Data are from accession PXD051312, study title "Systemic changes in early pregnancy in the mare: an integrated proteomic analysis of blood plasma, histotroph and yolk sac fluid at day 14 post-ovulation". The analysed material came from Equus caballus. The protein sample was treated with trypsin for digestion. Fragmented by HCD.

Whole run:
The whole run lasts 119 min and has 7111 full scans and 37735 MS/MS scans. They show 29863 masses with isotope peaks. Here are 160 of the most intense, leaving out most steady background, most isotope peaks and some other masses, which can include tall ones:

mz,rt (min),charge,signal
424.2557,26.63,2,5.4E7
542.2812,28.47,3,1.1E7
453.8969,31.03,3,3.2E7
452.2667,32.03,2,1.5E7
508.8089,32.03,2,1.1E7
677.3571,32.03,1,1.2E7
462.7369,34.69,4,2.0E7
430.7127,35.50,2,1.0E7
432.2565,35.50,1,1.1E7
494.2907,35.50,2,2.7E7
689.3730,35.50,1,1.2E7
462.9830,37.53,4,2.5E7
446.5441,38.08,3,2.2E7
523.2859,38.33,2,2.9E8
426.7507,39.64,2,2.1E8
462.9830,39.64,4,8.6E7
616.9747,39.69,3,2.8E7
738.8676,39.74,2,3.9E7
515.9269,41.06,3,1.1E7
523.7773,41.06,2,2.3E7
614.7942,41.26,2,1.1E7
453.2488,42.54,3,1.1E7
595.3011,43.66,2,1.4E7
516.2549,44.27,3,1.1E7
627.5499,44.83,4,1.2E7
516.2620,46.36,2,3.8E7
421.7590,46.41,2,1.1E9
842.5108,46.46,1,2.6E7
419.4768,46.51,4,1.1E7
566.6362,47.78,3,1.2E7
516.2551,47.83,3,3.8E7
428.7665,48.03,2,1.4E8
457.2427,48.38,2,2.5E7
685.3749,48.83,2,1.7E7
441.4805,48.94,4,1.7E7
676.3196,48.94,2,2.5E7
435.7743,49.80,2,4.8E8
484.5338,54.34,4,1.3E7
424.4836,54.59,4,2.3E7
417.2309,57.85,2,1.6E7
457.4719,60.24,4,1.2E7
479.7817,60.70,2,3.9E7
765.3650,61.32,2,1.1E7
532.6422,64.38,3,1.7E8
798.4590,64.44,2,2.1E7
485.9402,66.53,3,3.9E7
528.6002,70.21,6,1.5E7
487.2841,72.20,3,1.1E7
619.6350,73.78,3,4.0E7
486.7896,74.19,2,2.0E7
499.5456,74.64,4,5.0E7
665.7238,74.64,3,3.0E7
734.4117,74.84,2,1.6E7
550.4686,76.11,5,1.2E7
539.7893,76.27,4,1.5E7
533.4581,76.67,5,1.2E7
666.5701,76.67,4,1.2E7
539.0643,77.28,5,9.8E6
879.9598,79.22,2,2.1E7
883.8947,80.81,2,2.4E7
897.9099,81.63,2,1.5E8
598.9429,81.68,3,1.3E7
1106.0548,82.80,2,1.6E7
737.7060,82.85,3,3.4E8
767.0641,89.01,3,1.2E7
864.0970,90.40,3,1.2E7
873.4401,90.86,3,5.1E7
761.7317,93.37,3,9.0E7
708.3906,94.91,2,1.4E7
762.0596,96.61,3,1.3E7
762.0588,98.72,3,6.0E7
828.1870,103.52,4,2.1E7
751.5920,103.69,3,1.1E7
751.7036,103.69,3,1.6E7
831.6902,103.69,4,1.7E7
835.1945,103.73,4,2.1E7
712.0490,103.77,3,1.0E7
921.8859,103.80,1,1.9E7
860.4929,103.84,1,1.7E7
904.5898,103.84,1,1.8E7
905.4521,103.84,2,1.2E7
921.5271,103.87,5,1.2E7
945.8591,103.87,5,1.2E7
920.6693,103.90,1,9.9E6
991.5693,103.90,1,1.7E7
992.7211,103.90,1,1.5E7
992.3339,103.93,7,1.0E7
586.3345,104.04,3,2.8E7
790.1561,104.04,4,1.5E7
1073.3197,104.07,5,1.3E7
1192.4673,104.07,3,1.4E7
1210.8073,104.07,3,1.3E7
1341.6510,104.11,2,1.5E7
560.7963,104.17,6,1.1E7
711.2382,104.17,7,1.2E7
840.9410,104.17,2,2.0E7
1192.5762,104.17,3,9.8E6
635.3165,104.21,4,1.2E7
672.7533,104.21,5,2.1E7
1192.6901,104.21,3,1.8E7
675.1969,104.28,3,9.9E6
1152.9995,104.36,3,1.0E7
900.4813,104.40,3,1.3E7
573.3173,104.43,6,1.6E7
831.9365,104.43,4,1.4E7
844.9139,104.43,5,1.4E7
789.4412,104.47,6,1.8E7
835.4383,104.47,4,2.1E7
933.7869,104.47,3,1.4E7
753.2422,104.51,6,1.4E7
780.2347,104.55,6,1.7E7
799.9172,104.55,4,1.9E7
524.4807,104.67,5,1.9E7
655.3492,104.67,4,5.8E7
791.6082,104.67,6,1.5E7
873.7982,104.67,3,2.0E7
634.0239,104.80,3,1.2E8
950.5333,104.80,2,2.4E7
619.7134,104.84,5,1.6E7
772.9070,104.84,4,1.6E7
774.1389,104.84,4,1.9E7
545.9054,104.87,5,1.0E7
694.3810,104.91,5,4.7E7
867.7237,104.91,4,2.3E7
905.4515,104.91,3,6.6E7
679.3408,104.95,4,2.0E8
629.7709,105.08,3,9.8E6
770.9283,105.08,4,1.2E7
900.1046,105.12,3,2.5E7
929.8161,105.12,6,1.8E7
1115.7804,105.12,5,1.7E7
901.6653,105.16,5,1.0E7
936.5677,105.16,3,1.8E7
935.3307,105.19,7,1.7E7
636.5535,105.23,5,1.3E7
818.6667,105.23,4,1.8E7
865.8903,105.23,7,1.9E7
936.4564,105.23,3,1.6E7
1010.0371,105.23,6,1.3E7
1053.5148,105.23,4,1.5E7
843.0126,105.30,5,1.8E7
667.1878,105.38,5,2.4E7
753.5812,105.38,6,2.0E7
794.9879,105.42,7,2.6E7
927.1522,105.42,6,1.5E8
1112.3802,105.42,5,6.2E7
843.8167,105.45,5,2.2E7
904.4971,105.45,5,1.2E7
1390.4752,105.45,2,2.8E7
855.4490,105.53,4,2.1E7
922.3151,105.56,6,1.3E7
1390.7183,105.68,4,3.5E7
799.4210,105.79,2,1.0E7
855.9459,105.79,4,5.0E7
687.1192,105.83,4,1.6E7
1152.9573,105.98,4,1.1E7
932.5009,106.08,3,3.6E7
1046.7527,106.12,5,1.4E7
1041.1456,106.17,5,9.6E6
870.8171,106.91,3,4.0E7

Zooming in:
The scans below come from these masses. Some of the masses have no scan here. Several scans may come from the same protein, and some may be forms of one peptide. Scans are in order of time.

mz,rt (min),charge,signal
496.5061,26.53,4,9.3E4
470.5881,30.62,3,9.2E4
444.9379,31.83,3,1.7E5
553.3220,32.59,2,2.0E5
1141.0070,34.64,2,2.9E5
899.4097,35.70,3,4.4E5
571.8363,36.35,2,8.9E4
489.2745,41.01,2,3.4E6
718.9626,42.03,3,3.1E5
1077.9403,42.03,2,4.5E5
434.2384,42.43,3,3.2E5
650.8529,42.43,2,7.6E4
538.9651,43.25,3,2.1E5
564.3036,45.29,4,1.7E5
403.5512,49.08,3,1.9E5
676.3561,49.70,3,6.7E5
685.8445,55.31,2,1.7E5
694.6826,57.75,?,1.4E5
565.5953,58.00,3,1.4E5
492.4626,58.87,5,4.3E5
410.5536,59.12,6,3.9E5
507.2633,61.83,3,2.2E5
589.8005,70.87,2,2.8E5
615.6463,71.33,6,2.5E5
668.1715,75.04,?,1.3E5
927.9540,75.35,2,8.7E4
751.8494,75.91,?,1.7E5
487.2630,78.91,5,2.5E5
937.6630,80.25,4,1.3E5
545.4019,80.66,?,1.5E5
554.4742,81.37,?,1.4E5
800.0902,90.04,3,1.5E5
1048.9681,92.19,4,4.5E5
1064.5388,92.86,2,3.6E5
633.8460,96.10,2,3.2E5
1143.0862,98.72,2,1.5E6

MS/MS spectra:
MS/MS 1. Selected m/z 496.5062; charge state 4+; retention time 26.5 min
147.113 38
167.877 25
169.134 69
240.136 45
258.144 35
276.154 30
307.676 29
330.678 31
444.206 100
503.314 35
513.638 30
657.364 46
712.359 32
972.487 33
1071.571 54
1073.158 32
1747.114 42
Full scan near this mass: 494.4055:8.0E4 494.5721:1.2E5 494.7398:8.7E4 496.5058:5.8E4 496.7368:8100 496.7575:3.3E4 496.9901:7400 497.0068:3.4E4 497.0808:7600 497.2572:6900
Identified fragments: 147.11 (y1), 276.15 (y2), 503.31 (y4), 1071.57 (y9), 657.36 (y12²⁺), 258.14 (b2), 444.21 (b4), 307.68 (y5-NH3²⁺), 240.14 (b2-H2O)
Interpretation: KEADPEGGKPVEDQVKEK
ID confidence: fairly confident, 90%
From: Calpastatin (CAST, A0A3Q2LD09)

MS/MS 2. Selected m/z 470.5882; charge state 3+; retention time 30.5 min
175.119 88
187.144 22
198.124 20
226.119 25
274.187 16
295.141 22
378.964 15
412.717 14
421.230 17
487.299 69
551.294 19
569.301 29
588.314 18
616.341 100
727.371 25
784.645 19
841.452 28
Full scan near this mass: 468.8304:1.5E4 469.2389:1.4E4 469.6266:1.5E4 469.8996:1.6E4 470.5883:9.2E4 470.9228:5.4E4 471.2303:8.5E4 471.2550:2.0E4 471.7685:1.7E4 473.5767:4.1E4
Identified fragments: 175.12 (y1), 487.30 (y4), 616.34 (y5), 841.45 (y7), 421.23 (y7²⁺), 569.30 (b7), 727.37 (y6-NH3), 412.72 (y7-NH3²⁺), 226.12 (b6-NH3²⁺), 551.29 (b7-H2O)
Interpretation: AGKGGPTPQEAIQR
ID confidence: fairly confident, 90%
From: Charged multivesicular body protein 4B (CHMP4B, F6V2B6)

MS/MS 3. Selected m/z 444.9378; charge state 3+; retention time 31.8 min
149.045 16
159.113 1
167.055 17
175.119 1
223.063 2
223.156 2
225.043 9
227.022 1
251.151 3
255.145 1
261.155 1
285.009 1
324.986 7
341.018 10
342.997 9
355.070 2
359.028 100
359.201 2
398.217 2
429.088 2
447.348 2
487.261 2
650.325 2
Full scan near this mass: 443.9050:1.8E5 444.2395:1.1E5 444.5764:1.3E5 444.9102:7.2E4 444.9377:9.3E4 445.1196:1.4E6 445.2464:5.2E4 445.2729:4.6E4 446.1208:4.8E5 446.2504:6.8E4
Identified fragments: 175.12 (y1), 359.20 (y3), 487.26 (y4), 650.33 (y5), 255.15 (y2-NH3)
Interpretation: VKKTIIYQSPR
ID confidence: fairly confident, 90%
From: Uncharacterized protein (LOC102148236, A0A9L0RG39)

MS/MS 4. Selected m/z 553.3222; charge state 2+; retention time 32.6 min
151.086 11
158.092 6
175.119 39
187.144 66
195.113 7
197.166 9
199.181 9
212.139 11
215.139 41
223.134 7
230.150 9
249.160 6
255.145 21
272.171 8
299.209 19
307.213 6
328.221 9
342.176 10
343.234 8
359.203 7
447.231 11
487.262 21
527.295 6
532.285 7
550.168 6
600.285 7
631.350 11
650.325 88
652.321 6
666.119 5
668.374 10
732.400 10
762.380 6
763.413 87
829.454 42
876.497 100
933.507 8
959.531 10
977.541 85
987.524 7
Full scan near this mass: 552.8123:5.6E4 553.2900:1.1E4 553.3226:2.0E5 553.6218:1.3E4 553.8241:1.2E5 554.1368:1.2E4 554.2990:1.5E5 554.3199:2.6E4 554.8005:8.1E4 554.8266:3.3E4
Against scan 3, the neutral mass is about 227.16 Da lighter. Recurring here: that scan's y1, y3, y4 and y5.
Identified fragments: 175.12 (y1), 272.17 (y2), 359.20 (y3), 487.26 (y4), 650.33 (y5), 763.41 (y6), 876.50 (y7), 977.54 (y8), 230.15 (b2), 343.23 (b3), 158.09 (y1-NH3), 255.15 (y2-NH3), 342.18 (y3-NH3), 959.53 (y8-H2O), 212.14 (b2-H2O), 187.14 (int. TI-CO), 215.14 (int. TI), 328.22 (int. TII)
Interpretation: KTIIYQSPR
ID confidence: confident, 99%
From: Uncharacterized protein (LOC102148236, A0A9L0RG39)

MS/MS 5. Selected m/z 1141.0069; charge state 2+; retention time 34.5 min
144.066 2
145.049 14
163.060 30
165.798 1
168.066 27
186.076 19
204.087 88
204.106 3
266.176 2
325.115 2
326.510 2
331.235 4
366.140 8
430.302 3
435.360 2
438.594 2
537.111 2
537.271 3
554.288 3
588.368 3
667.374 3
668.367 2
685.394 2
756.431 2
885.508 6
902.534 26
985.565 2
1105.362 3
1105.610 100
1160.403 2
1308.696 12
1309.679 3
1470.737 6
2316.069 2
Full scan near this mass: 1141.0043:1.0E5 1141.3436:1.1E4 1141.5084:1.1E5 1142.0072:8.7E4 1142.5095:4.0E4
Identified fragments: no assignments
Interpretation: none found

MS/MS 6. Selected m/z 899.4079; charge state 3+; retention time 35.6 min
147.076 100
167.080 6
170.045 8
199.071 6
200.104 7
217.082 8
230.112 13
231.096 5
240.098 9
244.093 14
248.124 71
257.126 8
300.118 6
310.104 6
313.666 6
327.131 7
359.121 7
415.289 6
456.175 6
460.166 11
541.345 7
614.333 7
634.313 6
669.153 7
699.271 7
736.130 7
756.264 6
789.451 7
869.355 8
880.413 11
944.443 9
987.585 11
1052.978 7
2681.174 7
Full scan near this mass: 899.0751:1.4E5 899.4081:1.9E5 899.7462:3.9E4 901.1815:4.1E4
Identified fragments: 147.08 (y1), 248.12 (y2), 541.35 (b5), 880.41 (b16²⁺), 944.44 (b17²⁺), 230.11 (y2-H2O), 231.10 (y2-NH3), 199.07 (int. DT-H2O), 200.10 (int. AQ), 217.08 (int. DT), 244.09 (int. DQ), 257.13 (int. QQ), 359.12 (int. DQD), 460.17 (int. TDQD)
Interpretation: VKGQKTAQQMDEDTAQQTDQDTTQ as its M+1 isotope
ID confidence: tentative, 60%
Alternative assignments: none of these, tentative, 40%
From: Uncharacterized protein (LOC102148236, A0A9L0RG39), if the peptide is right

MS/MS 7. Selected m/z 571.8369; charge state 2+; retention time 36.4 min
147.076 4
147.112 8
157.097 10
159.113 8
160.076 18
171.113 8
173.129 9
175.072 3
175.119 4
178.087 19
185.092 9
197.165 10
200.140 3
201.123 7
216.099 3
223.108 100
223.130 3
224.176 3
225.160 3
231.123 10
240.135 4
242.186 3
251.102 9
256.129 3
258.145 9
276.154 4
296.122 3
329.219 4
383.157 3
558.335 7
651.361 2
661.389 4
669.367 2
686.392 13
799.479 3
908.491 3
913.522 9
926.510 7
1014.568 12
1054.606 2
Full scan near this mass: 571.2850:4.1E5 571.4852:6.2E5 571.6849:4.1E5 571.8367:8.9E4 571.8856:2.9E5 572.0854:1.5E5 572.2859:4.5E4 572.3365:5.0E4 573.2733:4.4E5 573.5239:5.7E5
Identified fragments: 175.12 (y1), 558.34 (y5), 686.39 (y6), 799.48 (y7), 913.52 (y8), 1014.57 (y9), 669.37 (y6-NH3)
Interpretation: KTNIQGVNLR
ID confidence: fairly confident, 90%
From: C4a anaphylatoxin (LOC100059239, A0A9L0R7H5)

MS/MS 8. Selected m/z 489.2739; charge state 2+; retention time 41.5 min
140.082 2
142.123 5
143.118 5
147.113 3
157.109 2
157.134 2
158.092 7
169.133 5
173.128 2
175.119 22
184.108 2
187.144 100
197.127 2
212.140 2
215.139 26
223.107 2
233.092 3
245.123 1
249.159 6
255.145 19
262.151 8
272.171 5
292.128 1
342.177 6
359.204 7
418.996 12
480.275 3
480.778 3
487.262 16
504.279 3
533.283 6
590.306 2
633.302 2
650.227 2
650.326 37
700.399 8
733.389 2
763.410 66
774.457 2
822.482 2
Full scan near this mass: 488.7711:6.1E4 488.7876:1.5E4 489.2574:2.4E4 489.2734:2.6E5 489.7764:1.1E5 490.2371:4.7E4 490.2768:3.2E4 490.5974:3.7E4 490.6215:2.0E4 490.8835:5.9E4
Compared with scan 4, this peptide measures about 128.10 Da lighter. The peaks in common include that scan's y1, y2, y3, y4, y5 and y6. Shifted by that mass: that scan's b3 to 215.14 (b2 here).
Identified fragments: 175.12 (y1), 272.17 (y2), 359.20 (y3), 487.26 (y4), 650.33 (y5), 763.41 (y6), 215.14 (b2), 157.11 (y1-H2O), 158.09 (y1-NH3), 255.15 (y2-NH3), 342.18 (y3-NH3), 633.30 (y5-NH3), 197.13 (b2-H2O), 187.14 (a2), 292.13 (int. YQ)
Interpretation: TIIYQSPR
ID confidence: confident, 99%
From: Uncharacterized protein (LOC102148236, A0A9L0RG39)

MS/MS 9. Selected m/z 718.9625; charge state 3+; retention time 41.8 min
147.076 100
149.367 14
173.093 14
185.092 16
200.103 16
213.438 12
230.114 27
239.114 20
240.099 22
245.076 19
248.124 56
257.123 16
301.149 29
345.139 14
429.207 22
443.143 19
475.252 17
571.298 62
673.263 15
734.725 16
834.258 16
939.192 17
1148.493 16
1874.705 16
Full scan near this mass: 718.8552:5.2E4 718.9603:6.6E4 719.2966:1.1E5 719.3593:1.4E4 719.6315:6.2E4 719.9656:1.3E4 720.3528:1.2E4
Identified fragments: 147.08 (y1), 248.12 (y2), 173.09 (b2), 301.15 (b3), 429.21 (b4), 230.11 (y2-H2O), 200.10 (int. AQ), 245.08 (int. DE), 257.12 (int. QQ), 345.14 (int. QTD)
Interpretation: TAQQMDEDTAQQTDQDTTQ
ID confidence: fairly confident, 90%
From: Uncharacterized protein (LOC102148236, A0A9L0RG39)

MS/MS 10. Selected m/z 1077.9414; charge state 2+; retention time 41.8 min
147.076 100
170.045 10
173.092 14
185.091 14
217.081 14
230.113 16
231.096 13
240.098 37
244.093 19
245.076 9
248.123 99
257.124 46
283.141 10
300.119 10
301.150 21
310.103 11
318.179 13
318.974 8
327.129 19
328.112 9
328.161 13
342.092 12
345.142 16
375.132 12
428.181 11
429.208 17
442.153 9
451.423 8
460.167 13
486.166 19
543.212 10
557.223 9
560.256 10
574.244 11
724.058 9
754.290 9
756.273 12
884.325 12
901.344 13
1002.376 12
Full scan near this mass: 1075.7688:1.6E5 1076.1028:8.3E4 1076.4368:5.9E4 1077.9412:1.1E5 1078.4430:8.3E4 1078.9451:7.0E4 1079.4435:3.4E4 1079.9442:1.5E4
Same neutral mass as scan 9, in a different charge state and at about the same time. The peaks in common include that scan's b2, b3, b4, y1 and y2.
Identified fragments: 147.08 (y1), 248.12 (y2), 173.09 (b2), 301.15 (b3), 429.21 (b4), 560.26 (b5), 230.11 (y2-H2O), 231.10 (y2-NH3), 574.24 (y5-H2O), 283.14 (b3-H2O), 901.34 (b8-H2O), 1002.38 (b9-H2O), 217.08 (int. DT), 244.09 (int. DQ), 245.08 (int. DE), 257.12 (int. QQ), 327.13 (int. QTD-H2O), 328.16 (int. AQQ), 345.14 (int. QTD), 375.13 (int. QMD), 460.17 (int. TDQD)
Interpretation: TAQQMDEDTAQQTDQDTTQ
ID confidence: fairly confident, 90%
From: Uncharacterized protein (LOC102148236, A0A9L0RG39)

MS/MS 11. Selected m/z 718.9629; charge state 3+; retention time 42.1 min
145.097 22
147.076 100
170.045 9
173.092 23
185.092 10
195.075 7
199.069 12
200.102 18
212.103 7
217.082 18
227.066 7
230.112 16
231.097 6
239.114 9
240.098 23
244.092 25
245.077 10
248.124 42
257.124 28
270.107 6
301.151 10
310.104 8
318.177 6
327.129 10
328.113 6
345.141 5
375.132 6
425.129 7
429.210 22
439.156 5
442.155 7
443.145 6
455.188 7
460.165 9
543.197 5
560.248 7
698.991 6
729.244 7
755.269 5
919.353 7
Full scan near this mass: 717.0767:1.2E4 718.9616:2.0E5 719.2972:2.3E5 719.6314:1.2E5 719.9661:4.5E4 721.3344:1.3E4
The same precursor as scan 9 and at about the same time. Recurring here: that scan's b2, b3, b4, y1 and y2.
Identified fragments: 147.08 (y1), 248.12 (y2), 173.09 (b2), 301.15 (b3), 429.21 (b4), 560.25 (b5), 919.35 (b8), 230.11 (y2-H2O), 231.10 (y2-NH3), 145.10 (a2), 199.07 (int. DT-H2O), 200.10 (int. AQ), 217.08 (int. DT), 227.07 (int. DE-H2O), 244.09 (int. DQ), 245.08 (int. DE), 257.12 (int. QQ), 327.13 (int. QTD-H2O), 345.14 (int. QTD), 375.13 (int. QMD), 460.17 (int. TDQD)
Interpretation: TAQQMDEDTAQQTDQDTTQ
ID confidence: fairly confident, 90%
From: Uncharacterized protein (LOC102148236, A0A9L0RG39)

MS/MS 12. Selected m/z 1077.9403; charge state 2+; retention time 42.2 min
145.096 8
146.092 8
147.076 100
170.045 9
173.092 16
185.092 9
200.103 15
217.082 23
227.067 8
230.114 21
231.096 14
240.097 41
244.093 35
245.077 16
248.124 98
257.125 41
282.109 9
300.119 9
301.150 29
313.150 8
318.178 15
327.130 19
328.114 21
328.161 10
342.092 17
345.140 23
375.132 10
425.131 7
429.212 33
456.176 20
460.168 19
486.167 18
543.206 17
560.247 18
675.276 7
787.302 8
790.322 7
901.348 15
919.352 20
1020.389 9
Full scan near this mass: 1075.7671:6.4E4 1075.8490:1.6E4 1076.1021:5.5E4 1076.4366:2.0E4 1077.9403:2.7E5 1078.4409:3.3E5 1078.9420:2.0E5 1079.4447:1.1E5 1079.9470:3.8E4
Same neutral mass as scan 9, in a different charge state and at about the same time. Shared peaks include that scan's b2, b3, b4, y1 and y2.
Identified fragments: 147.08 (y1), 248.12 (y2), 173.09 (b2), 301.15 (b3), 429.21 (b4), 560.25 (b5), 675.28 (b6), 919.35 (b8), 1020.39 (b9), 230.11 (y2-H2O), 231.10 (y2-NH3), 790.32 (y7-H2O), 145.10 (a2), 200.10 (int. AQ), 217.08 (int. DT), 227.07 (int. DE-H2O), 244.09 (int. DQ), 245.08 (int. DE), 257.13 (int. QQ), 327.13 (int. QTD-H2O), 328.16 (int. AQQ), 345.14 (int. QTD), 375.13 (int. QMD), 460.17 (int. TDQD)
Interpretation: TAQQMDEDTAQQTDQDTTQ
ID confidence: confident, 99%
From: Uncharacterized protein (LOC102148236, A0A9L0RG39)

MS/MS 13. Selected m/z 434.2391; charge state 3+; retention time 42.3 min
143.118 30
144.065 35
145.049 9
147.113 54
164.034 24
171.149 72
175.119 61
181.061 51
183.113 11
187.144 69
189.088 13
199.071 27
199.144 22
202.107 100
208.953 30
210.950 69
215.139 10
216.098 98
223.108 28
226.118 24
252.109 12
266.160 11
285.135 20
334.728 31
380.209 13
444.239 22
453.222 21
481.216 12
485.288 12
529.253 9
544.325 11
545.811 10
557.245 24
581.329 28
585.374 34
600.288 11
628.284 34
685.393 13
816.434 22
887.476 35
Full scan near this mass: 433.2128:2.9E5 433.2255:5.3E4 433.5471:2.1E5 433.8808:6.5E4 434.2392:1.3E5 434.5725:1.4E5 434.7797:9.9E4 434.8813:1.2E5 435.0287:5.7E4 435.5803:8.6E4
Identified fragments: 147.11 (y1), 544.33 (y4), 380.21 (y6²⁺), 816.43 (y7), 887.48 (y8), 444.24 (y8²⁺), 216.10 (b2), 199.07 (b2-NH3)
Interpretation: SQVVAGTNHFIK
ID confidence: confident, 99%
From: Cystatin domain-containing protein (A0A9L0TL07)

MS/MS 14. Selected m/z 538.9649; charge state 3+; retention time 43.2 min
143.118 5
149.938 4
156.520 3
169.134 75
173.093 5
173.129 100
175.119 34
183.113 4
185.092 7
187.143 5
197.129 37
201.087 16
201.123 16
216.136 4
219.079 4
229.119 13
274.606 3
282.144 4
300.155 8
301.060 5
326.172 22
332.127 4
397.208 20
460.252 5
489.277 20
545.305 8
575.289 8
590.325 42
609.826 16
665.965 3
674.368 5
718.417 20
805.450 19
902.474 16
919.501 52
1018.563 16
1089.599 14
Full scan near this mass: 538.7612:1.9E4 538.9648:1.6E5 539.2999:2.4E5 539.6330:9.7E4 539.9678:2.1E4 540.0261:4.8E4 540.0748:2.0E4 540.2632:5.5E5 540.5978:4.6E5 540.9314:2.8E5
Identified fragments: 175.12 (y1), 489.28 (y4), 590.33 (y5), 718.42 (y6), 805.45 (y7), 919.50 (y8), 460.25 (y8²⁺), 1018.56 (y9), 1089.60 (y10), 545.31 (y10²⁺), 609.83 (y11²⁺), 201.12 (b2), 902.47 (y8-NH3), 183.11 (b2-H2O), 173.13 (a2), 169.13 (int. VP-CO), 173.09 (int. EA-CO), 197.13 (int. VP), 201.09 (int. EA), 216.14 (int. SK), 229.12 (int. VE), 282.14 (int. VEA-H2O), 300.16 (int. VEA), 326.17 (int. PVE), 397.21 (int. PVEA)
Interpretation: TVPVEAVNSKTSNIR
ID confidence: confident, 99%
From: Src substrate cortactin (CTTN, F6WKM3)

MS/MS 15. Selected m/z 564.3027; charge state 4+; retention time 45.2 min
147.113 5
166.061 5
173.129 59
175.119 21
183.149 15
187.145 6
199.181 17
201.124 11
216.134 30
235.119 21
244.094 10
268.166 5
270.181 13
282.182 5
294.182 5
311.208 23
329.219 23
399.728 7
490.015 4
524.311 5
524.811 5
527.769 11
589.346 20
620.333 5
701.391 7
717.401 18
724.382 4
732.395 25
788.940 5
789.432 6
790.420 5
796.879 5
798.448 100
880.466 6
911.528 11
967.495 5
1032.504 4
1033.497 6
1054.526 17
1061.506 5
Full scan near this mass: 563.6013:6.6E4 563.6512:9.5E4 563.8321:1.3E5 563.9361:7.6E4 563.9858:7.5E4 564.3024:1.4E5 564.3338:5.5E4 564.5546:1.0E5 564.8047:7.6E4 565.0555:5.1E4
Identified fragments: 175.12 (y1), 589.35 (y5), 717.40 (y6), 880.47 (y7), 967.50 (y8), 1054.53 (y9), 527.77 (y9²⁺), 788.94 (y14²⁺), 490.02 (y17⁴⁺), 201.12 (b2), 173.13 (a2), 270.18 (a3), 282.18 (int. PLA)
Interpretation: SLPHENKPLALSSYQTNKAR
ID confidence: fairly confident, 90%
From: Cystatin domain-containing protein (A0A9L0TL07)
Probably mixed in: SKLPGIVAEGR [z=2] - 216.13 (b2), 329.22 (b3), 701.39 (y7), 798.45 (y8), 911.53 (y9)

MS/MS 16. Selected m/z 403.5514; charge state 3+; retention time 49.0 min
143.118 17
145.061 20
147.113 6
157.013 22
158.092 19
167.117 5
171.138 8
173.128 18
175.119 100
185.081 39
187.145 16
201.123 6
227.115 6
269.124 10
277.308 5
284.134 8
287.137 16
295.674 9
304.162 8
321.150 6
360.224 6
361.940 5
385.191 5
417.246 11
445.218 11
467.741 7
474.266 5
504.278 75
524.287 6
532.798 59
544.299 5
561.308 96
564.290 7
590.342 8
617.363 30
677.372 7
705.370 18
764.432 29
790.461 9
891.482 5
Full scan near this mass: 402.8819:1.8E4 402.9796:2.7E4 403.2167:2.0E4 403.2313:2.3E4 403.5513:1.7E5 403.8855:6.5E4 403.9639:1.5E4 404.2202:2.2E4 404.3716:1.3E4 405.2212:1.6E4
Identified fragments: 175.12 (y1), 304.16 (y2), 417.25 (y3), 504.28 (y4), 617.36 (y5), 764.43 (y6), 532.80 (y9²⁺), 561.31 (y10²⁺), 145.06 (b2), 445.22 (b5), 705.37 (b7), 158.09 (y1-NH3), 287.14 (y2-NH3), 524.29 (y9-NH3²⁺), 677.37 (a7), 173.13 (int. LS-CO), 201.12 (int. LS)
Interpretation: SGGSRFLSIER
ID confidence: confident, 99%
From: C4a anaphylatoxin (LOC100059239, A0A9L0R7H5)

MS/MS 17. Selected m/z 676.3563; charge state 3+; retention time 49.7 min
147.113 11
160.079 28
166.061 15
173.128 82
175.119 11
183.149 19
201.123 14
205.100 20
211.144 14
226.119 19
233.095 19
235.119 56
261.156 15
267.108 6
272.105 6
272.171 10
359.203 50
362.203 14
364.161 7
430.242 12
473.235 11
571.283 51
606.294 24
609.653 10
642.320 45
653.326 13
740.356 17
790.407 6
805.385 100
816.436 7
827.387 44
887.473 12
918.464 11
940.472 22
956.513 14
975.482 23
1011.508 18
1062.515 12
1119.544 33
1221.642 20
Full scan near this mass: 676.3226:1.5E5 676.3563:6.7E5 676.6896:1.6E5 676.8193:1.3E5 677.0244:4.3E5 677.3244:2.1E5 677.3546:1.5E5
Against scan 15, the neutral mass is about 227.13 Da lighter. Recurring here: that scan's b2. Shifted by that mass: scan 15's y5 to 362.20 (y3 here), y7 to 653.33 (y5 here), y8 to 740.36 (y6 here), y9 to 827.39 (y7 here).
Identified fragments: 147.11 (y1), 261.16 (y2), 362.20 (y3), 653.33 (y5), 740.36 (y6), 827.39 (y7), 940.47 (y8), 1011.51 (y9), 1221.64 (y11), 609.65 (y16³⁺), 201.12 (b2), 473.24 (y4-NH3), 173.13 (a2), 364.16 (int. PHE), 606.29 (int. PHENK)
Interpretation: SLPHENKPLALSSYQTNK
ID confidence: confident, 99%
From: Cystatin domain-containing protein (A0A9L0TL07)
Probably mixed in: MTGSGIYAPDSPR [z=2] - 175.12 (y1), 233.10 (b2), 272.17 (y2), 359.20 (y3), 571.28 (y5), 642.32 (y6), 805.39 (y7), 918.46 (y8), 975.48 (y9), 1062.52 (y10), 1119.54 (y11)

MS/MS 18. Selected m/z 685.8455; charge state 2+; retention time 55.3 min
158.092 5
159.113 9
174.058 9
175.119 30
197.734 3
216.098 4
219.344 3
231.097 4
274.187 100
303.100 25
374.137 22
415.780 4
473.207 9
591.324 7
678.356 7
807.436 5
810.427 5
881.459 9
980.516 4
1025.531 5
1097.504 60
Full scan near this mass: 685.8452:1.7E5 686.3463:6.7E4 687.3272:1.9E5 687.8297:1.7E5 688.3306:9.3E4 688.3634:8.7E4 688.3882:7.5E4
Identified fragments: 175.12 (y1), 274.19 (y2), 174.06 (b1), 303.10 (b2), 374.14 (b3), 473.21 (b4), 1097.50 (b10), 158.09 (y1-NH3), 810.43 (y7-NH3), 881.46 (y8-NH3)
Interpretation: (ac)-MEAVAAPNRDVR
ID confidence: confident, 99%
From: Selenocysteine lyase (SCLY, A0A3Q2H2X8)

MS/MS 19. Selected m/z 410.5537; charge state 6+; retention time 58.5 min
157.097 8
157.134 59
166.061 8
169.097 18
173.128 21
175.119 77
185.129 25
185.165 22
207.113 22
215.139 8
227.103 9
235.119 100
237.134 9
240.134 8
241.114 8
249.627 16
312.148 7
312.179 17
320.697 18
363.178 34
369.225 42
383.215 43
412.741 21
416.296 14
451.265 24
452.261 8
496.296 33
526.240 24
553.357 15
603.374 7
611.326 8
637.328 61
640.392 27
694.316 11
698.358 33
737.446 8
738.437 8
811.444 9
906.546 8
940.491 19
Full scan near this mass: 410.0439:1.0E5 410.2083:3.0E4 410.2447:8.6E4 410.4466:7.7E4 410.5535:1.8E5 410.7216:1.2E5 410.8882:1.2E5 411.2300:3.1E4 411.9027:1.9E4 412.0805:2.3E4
Identified fragments: 175.12 (y1), 312.18 (y2), 383.22 (y3), 496.30 (y4), 611.33 (y5), 698.36 (y6), 811.44 (y7), 940.49 (y8), 235.12 (b2), 363.18 (b3), 526.24 (b4), 312.15 (b5²⁺), 157.13 (int. AL-CO), 169.10 (int. PA), 185.13 (int. AL), 215.14 (int. LT), 227.10 (int. PE)
Interpretation: PHQYPALTPEQKKELSDIAHR
ID confidence: confident, 99%
From: Fructose-bisphosphate aldolase (ALDOA, A0A3Q2L254)

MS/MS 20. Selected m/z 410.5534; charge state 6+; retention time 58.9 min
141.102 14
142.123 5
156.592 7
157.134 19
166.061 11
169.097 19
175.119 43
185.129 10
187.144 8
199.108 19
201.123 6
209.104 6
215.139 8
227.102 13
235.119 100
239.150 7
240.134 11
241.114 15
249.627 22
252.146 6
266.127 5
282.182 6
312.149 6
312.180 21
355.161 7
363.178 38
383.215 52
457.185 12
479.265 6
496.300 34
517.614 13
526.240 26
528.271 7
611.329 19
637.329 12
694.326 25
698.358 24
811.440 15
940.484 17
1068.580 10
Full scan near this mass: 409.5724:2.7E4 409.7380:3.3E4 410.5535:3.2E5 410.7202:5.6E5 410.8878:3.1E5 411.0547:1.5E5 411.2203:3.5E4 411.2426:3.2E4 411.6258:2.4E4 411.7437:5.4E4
The same precursor as scan 19 and at about the same time. The peaks in common include that scan's y1, y2, y3, y4, y5, y6, y7 and y8.
Identified fragments: 175.12 (y1), 312.18 (y2), 156.59 (y2²⁺), 383.22 (y3), 496.30 (y4), 611.33 (y5), 698.36 (y6), 811.44 (y7), 940.48 (y8), 1068.58 (y9), 517.61 (y13³⁺), 235.12 (b2), 363.18 (b3), 526.24 (b4), 312.15 (b5²⁺), 694.33 (b6), 141.10 (int. PA-CO), 157.13 (int. AL-CO), 169.10 (int. PA), 185.13 (int. AL), 187.14 (int. LT-CO), 199.11 (int. TP), 201.12 (int. LS), 209.10 (int. AH), 215.14 (int. LT), 227.10 (int. PE), 266.13 (int. HQ), 282.18 (int. PAL), 355.16 (int. PEQ)
Interpretation: PHQYPALTPEQKKELSDIAHR
ID confidence: confident, 99%
From: Fructose-bisphosphate aldolase (ALDOA, A0A3Q2L254)

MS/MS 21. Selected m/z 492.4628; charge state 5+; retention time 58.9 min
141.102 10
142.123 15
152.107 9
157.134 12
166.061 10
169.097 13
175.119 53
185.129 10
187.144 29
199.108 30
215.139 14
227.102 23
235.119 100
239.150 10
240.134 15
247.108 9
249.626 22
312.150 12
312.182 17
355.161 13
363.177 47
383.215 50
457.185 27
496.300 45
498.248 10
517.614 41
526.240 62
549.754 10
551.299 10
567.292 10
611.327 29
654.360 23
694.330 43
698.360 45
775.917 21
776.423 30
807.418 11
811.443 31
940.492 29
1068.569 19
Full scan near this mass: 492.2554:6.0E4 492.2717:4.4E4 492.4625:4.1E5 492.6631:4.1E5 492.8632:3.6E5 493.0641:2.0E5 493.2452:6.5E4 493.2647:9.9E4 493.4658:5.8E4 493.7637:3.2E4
The same neutral mass as scan 20, at another charge and at about the same time. Recurring here: scan 20's y3, y4, y5, y6, y7, y8, y9 and y13³⁺.
Identified fragments: 175.12 (y1), 312.18 (y2), 383.22 (y3), 496.30 (y4), 611.33 (y5), 698.36 (y6), 811.44 (y7), 940.49 (y8), 1068.57 (y9), 775.92 (y13²⁺), 517.61 (y13³⁺), 551.30 (y14³⁺), 235.12 (b2), 363.18 (b3), 526.24 (b4), 312.15 (b5²⁺), 694.33 (b6), 807.42 (b7), 654.36 (y11-NH3²⁺), 498.25 (a4), 141.10 (int. PA-CO), 157.13 (int. AL-CO), 169.10 (int. PA), 185.13 (int. AL), 187.14 (int. LT-CO), 199.11 (int. TP), 215.14 (int. LT), 227.10 (int. PE), 355.16 (int. PEQ), 776.42 (y13²⁺ 13C)
Interpretation: PHQYPALTPEQKKELSDIAHR
ID confidence: confident, 99%
From: Fructose-bisphosphate aldolase (ALDOA, A0A3Q2L254)

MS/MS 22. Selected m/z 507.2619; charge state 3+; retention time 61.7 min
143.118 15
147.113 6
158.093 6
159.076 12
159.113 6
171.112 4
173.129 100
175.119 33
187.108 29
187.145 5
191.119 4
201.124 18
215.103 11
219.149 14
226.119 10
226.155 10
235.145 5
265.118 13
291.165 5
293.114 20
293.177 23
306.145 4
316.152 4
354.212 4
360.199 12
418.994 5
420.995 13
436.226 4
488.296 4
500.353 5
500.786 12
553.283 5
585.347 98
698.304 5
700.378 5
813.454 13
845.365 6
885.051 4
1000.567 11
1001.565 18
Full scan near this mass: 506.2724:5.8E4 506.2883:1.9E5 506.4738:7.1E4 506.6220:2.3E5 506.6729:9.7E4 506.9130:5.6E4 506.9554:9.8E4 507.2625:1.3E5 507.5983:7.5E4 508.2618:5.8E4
Identified fragments: 175.12 (y1), 360.20 (y3), 488.30 (y4), 585.35 (y5), 293.18 (y5²⁺), 700.38 (y6), 813.45 (y7), 553.28 (y9²⁺), 201.12 (b2), 316.15 (b3), 158.09 (y1-NH3), 173.13 (a2), 187.11 (int. DV-CO), 215.10 (int. DV), 226.16 (int. PK), 265.12 (int. YE-CO), 293.11 (int. YE), 354.21 (int. PKQ)
Interpretation: SLDVYELDPKQGR
ID confidence: confident, 99%
From: Acid ceramidase (ASAH1, F7BXK6)

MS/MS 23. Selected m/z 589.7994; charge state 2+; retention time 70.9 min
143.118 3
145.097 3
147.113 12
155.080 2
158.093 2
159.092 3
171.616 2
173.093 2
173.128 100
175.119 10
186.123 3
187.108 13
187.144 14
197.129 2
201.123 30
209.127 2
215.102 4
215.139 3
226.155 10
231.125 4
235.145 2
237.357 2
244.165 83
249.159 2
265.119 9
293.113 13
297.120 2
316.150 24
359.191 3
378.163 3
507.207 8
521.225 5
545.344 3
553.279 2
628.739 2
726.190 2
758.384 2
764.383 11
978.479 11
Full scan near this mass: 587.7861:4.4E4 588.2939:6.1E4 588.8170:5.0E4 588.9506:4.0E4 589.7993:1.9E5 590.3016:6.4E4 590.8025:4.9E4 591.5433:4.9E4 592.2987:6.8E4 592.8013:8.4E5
Against scan 22, this peptide measures about 341.18 Da lighter. Recurring here: scan 22's b2 and b3. Shifted by that mass: that scan's y4 to 147.11 (y1 here), y5 to 244.17 (y2 here), y6 to 359.19 (y3 here).
Identified fragments: 147.11 (y1), 244.17 (y2), 359.19 (y3), 764.38 (y6), 978.48 (y8), 201.12 (b2), 316.15 (b3), 226.16 (y2-H2O), 173.13 (a2), 187.11 (int. DV-CO), 215.10 (int. DV), 265.12 (int. YE-CO), 293.11 (int. YE), 378.16 (int. DVY), 507.21 (int. DVYE), 521.23 (int. YELD)
Interpretation: SLDVYELDPK
ID confidence: confident, 99%
From: Acid ceramidase (ASAH1, F7BXK6)

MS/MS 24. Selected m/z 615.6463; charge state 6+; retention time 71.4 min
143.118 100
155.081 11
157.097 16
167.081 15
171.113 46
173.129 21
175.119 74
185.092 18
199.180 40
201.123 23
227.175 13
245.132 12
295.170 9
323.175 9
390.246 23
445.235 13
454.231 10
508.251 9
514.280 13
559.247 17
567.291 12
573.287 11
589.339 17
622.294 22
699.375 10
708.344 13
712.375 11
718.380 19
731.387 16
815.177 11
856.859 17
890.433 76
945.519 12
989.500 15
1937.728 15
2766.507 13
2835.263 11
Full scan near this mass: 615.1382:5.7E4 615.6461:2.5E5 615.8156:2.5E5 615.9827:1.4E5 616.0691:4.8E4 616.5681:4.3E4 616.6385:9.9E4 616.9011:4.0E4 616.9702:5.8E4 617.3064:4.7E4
Identified fragments: no assignments
Interpretation: unknown

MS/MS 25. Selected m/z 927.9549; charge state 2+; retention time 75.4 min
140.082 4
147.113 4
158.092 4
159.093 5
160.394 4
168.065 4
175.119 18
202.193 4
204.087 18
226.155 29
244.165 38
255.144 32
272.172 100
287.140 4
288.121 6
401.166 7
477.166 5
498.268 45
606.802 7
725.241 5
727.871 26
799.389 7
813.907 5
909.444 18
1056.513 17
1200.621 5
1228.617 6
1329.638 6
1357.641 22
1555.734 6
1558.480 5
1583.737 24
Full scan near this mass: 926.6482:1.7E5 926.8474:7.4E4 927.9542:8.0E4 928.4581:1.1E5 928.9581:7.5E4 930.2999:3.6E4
Identified fragments: 175.12 (y1), 272.17 (y2), 498.27 (y4), 909.44 (y8), 1056.51 (y9), 727.87 (y12²⁺), 401.17 (b4), 799.39 (b7), 1357.64 (b12), 1583.74 (b14), 158.09 (y1-NH3), 255.14 (y2-NH3), 1329.64 (a12), 1555.73 (a14), 288.12 (int. ATD)
Interpretation: (ac)-AATDLERFPNAEPEPR
ID confidence: confident, 99%
From: Septin 8 (SEPTIN8, A0A3Q2HEY8)

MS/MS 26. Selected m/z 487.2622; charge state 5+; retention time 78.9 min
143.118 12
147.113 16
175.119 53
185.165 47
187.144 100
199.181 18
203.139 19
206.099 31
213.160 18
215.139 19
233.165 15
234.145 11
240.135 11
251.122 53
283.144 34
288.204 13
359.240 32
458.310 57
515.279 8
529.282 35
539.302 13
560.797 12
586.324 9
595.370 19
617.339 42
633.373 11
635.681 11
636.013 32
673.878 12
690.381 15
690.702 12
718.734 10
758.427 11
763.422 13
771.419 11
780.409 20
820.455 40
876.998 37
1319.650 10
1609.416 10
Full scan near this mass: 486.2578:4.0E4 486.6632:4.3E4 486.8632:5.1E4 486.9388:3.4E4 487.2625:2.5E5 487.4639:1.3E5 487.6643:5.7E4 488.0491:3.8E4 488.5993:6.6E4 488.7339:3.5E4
Identified fragments: 175.12 (y1), 288.20 (y2), 359.24 (y3), 458.31 (y4), 595.37 (y5), 820.46 (y14²⁺), 877.00 (y15²⁺), 718.73 (y19³⁺), 251.12 (a2)
Interpretation: MFSGEKINFTENRAVLHVALR
ID confidence: fairly confident, 90%
From: Glucose-6-phosphate isomerase (GPI, A0A9L0SXU9)

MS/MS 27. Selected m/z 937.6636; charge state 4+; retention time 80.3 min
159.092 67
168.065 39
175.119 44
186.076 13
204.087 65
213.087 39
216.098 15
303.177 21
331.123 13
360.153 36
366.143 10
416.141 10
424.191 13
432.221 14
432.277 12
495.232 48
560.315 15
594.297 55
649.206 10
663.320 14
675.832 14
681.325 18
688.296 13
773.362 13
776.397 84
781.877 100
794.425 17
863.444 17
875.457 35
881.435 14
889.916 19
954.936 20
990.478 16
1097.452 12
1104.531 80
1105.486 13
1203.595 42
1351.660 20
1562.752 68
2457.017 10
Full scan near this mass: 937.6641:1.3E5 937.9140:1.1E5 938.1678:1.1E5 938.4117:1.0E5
Identified fragments: 175.12 (y1), 303.18 (y2), 432.22 (y3), 560.32 (y4), 776.40 (y6), 875.46 (y7), 990.48 (y8), 1104.53 (y9), 1203.60 (y10), 675.83 (y11²⁺), 1562.75 (y13), 781.88 (y13²⁺), 889.92 (y15²⁺), 424.19 (b5), 495.23 (b6), 594.30 (b7), 681.33 (b8), 794.43 (b9), 881.44 (b10), 773.36 (y13-NH3²⁺), 663.32 (b8-H2O), 863.44 (b10-H2O), 213.09 (int. DP), 216.10 (int. SQ), 331.12 (int. SQD), 360.15 (int. PDF), 416.14 (int. QDDG), 688.30 (int. PDFVND), 159.09 (imm. W)
Interpretation: ASAGHAVSLSQDDGGADDWETDPDFVNDVSEKEQR
ID confidence: confident, 99%
From: Src substrate cortactin (CTTN, F6WKM3)

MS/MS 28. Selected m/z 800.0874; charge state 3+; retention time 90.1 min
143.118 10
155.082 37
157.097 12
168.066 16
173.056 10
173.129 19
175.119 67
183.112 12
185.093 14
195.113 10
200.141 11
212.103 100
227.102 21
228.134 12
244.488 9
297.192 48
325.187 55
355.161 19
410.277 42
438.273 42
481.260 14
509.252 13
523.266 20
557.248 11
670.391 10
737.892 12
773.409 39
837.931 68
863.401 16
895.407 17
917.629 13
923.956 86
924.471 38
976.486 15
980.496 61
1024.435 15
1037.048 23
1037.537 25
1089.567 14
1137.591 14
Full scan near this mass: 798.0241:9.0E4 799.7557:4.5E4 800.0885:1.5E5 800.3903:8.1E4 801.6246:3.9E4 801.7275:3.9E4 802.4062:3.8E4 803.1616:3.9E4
Identified fragments: 175.12 (y1), 737.89 (y13²⁺), 773.41 (y14²⁺), 837.93 (y15²⁺), 923.96 (y17²⁺), 980.50 (y18²⁺), 1037.05 (y19²⁺), 155.08 (b2), 212.10 (b3), 325.19 (b4), 438.27 (b5), 297.19 (a4), 410.28 (a5), 157.10 (int. VG), 173.06 (int. GD), 228.13 (int. GGL)
Interpretation: PGGLLLGDEAPNFEANTTVGRIR as its M+1 isotope
ID confidence: fairly confident, 90%
From: Peroxiredoxin-6 (PRDX6, F7AXI9)

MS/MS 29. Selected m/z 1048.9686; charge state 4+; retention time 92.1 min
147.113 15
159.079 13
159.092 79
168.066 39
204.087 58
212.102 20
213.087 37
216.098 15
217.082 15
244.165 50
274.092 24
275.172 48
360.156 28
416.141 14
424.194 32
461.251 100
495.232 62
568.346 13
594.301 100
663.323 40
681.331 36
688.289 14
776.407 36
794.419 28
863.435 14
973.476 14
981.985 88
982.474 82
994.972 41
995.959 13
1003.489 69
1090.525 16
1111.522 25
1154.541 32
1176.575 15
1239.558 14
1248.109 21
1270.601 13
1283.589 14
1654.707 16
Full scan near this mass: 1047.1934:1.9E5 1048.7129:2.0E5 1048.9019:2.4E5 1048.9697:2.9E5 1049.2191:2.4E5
Identified fragments: 147.11 (y1), 275.17 (y3), 461.25 (y4), 1003.49 (y17²⁺), 1111.52 (y19²⁺), 159.08 (b2), 424.19 (b5), 495.23 (b6), 594.30 (b7), 681.33 (b8), 794.42 (b9), 1239.56 (b13), 1654.71 (b18), 994.97 (y17-NH3²⁺), 212.10 (b3-H2O), 663.32 (b8-H2O), 776.41 (b9-H2O), 863.44 (b10-H2O), 213.09 (int. DP), 216.10 (int. SQ), 217.08 (int. TD), 360.16 (int. PDF), 416.14 (int. QDDG), 159.09 (imm. W)
Interpretation: ASAGHAVSLSQDDGGADDWETDPDFVN(deam)DVSEKEQRWGAK as its M+2 isotope
ID confidence: leaning, 70%
Alternative assignments: ASAGHAVSLSQDDGGADDWETDPDFVNDVSEKEQ(deam)RWGAK as its M+2 isotope, doubtful, 20%
From: Src substrate cortactin (CTTN, F6WKM3)

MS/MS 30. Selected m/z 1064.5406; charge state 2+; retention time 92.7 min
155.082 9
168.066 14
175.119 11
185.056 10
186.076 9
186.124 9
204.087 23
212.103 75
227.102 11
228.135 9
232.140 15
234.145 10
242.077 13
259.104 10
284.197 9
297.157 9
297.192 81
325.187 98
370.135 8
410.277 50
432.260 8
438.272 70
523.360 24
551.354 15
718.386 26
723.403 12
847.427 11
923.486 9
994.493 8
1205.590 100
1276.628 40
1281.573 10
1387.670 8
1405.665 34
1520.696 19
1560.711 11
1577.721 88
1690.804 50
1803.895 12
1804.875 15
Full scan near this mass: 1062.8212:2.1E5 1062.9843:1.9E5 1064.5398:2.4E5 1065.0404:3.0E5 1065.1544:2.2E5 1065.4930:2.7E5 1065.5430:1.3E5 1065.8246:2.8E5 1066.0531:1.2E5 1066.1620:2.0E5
Identified fragments: 175.12 (y1), 232.14 (y2), 432.26 (y4), 718.39 (y7), 847.43 (y8), 994.49 (y9), 1205.59 (y11), 1276.63 (y12), 1405.67 (y13), 1520.70 (y14), 1577.72 (y15), 1690.80 (y16), 1803.90 (y17), 155.08 (b2), 212.10 (b3), 325.19 (b4), 438.27 (b5), 551.35 (b6), 723.40 (b8), 923.49 (b10), 1387.67 (y13-H2O), 297.19 (a4), 410.28 (a5), 523.36 (a6), 228.14 (int. GGL), 284.20 (int. GLL)
Interpretation: PGGLLLGDEAPNFEANTTVGR
ID confidence: confident, 99%
From: Peroxiredoxin-6 (PRDX6, F7AXI9)

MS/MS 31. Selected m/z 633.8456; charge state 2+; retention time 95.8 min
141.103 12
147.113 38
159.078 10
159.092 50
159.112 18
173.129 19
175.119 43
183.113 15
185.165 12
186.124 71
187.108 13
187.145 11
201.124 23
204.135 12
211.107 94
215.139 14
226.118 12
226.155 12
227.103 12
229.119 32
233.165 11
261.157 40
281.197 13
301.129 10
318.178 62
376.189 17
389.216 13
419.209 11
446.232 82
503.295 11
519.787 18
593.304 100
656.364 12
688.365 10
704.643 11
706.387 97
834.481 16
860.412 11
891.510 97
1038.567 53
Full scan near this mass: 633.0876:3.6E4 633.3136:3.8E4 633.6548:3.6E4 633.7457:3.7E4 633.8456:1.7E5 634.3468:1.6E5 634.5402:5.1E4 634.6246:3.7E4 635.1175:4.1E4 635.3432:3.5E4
Identified fragments: 147.11 (y1), 204.14 (y2), 261.16 (y3), 318.18 (y4), 389.22 (y5), 446.23 (y6), 593.30 (y7), 706.39 (y8), 834.48 (y9), 891.51 (y10), 1038.57 (y11), 519.79 (y11²⁺), 229.12 (b2), 376.19 (b3), 186.12 (y2-H2O), 187.11 (y2-NH3), 211.11 (b2-H2O), 656.36 (b6-H2O), 201.12 (a2)
Interpretation: (ac)-SVFGKLFGAGGGK
ID confidence: confident, 99%
From: Charged multivesicular body protein 4B (CHMP4B, F6V2B6)

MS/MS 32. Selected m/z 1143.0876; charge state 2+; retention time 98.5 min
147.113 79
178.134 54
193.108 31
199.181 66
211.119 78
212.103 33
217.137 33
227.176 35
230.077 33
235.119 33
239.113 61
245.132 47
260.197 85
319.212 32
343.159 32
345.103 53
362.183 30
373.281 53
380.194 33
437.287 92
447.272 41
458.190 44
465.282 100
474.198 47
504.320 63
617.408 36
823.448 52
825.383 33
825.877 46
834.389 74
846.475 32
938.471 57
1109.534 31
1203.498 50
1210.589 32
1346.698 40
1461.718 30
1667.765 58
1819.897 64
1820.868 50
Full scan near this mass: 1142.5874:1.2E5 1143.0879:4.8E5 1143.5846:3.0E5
Identified fragments: no assignments
Interpretation: not identified

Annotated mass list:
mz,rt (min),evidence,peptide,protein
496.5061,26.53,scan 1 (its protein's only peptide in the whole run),KEADPEGGKPVEDQVKEK,CAST (rests on one peptide)
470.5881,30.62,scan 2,AGKGGPTPQEAIQR,CHMP4B
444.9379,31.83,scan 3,VKKTIIYQSPR,Uncharacterized protein (A0A9L0RG39)
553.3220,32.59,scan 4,KTIIYQSPR,Uncharacterized protein (A0A9L0RG39)
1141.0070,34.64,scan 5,unknown,-
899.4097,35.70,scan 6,VKGQKTAQQMDEDTAQQTDQDTTQ as its M+1 isotope (uncertain),"Uncharacterized protein (A0A9L0RG39), if the peptide is right"
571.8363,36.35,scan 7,KTNIQGVNLR,C4a anaphylatoxin (A0A9L0R7H5)
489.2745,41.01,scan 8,TIIYQSPR,Uncharacterized protein (A0A9L0RG39)
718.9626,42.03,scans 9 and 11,TAQQMDEDTAQQTDQDTTQ,Uncharacterized protein (A0A9L0RG39)
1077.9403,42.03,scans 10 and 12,TAQQMDEDTAQQTDQDTTQ,Uncharacterized protein (A0A9L0RG39)
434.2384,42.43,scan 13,SQVVAGTNHFIK,Cystatin domain-containing protein (A0A9L0TL07)
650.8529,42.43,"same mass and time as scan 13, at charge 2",SQVVAGTNHFIK,Cystatin domain-containing protein (A0A9L0TL07)
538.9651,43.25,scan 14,TVPVEAVNSKTSNIR,CTTN
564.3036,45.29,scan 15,SLPHENKPLALSSYQTNKAR,Cystatin domain-containing protein (A0A9L0TL07)
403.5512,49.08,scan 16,SGGSRFLSIER,C4a anaphylatoxin (A0A9L0R7H5)
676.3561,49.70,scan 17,SLPHENKPLALSSYQTNK,Cystatin domain-containing protein (A0A9L0TL07)
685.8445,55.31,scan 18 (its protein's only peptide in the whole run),(ac)-MEAVAAPNRDVR,SCLY (rests on one peptide)
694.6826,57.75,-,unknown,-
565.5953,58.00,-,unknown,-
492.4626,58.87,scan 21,PHQYPALTPEQKKELSDIAHR,ALDOA
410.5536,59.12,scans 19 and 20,PHQYPALTPEQKKELSDIAHR,ALDOA
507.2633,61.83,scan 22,SLDVYELDPKQGR,ASAH1
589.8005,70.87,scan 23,SLDVYELDPK,ASAH1
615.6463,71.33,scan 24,unknown,-
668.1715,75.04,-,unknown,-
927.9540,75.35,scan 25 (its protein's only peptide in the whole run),(ac)-AATDLERFPNAEPEPR,SEPTIN8 (rests on one peptide)
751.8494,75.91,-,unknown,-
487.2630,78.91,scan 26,MFSGEKINFTENRAVLHVALR,GPI
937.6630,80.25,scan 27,ASAGHAVSLSQDDGGADDWETDPDFVNDVSEKEQR,CTTN
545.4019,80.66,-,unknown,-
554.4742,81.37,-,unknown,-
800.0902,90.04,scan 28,PGGLLLGDEAPNFEANTTVGRIR as its M+1 isotope,PRDX6
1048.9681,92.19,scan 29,ASAGHAVSLSQDDGGADDWETDPDFVN(deam)DVSEKEQRWGAK as its M+2 isotope (uncertain),CTTN
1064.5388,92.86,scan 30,PGGLLLGDEAPNFEANTTVGR,PRDX6
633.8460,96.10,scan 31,(ac)-SVFGKLFGAGGGK,CHMP4B
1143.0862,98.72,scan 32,unknown,-

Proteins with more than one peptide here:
- Scans 2 and 31: 2 peptides of Charged multivesicular body protein 4B (CHMP4B, F6V2B6). These scans cover residues 2-28 of its 224 residues.
- Scans 3, 4, 8, 9, 10, 11 and 12: 4 peptides of Uncharacterized protein (LOC102148236, A0A9L0RG39). These scans cover residues 360-370 and 376-394 of its 394 residues. Scan 6 may belong here too.
- Scans 7 and 16: 2 peptides of C4a anaphylatoxin (LOC100059239, A0A9L0R7H5). These scans cover residues 124-133 and 466-476 of its 1744 residues.
- Scans 13, 15 and 17: 3 peptides of Cystatin domain-containing protein (A0A9L0TL07). These scans cover residues 162-173 and 189-208 of its 215 residues.
- Scans 14, 27 and 29: 3 peptides of Src substrate cortactin (CTTN, F6WKM3). These scans cover residues 4-42 and 337-351 of its 548 residues.
- Scans 22 and 23: 2 peptides of Acid ceramidase (ASAH1, F7BXK6). These scans cover residues 301-313 of its 405 residues.
- Scans 28 and 30: 2 peptides of Peroxiredoxin-6 (PRDX6, F7AXI9). These scans cover residues 2-24 of its 233 residues.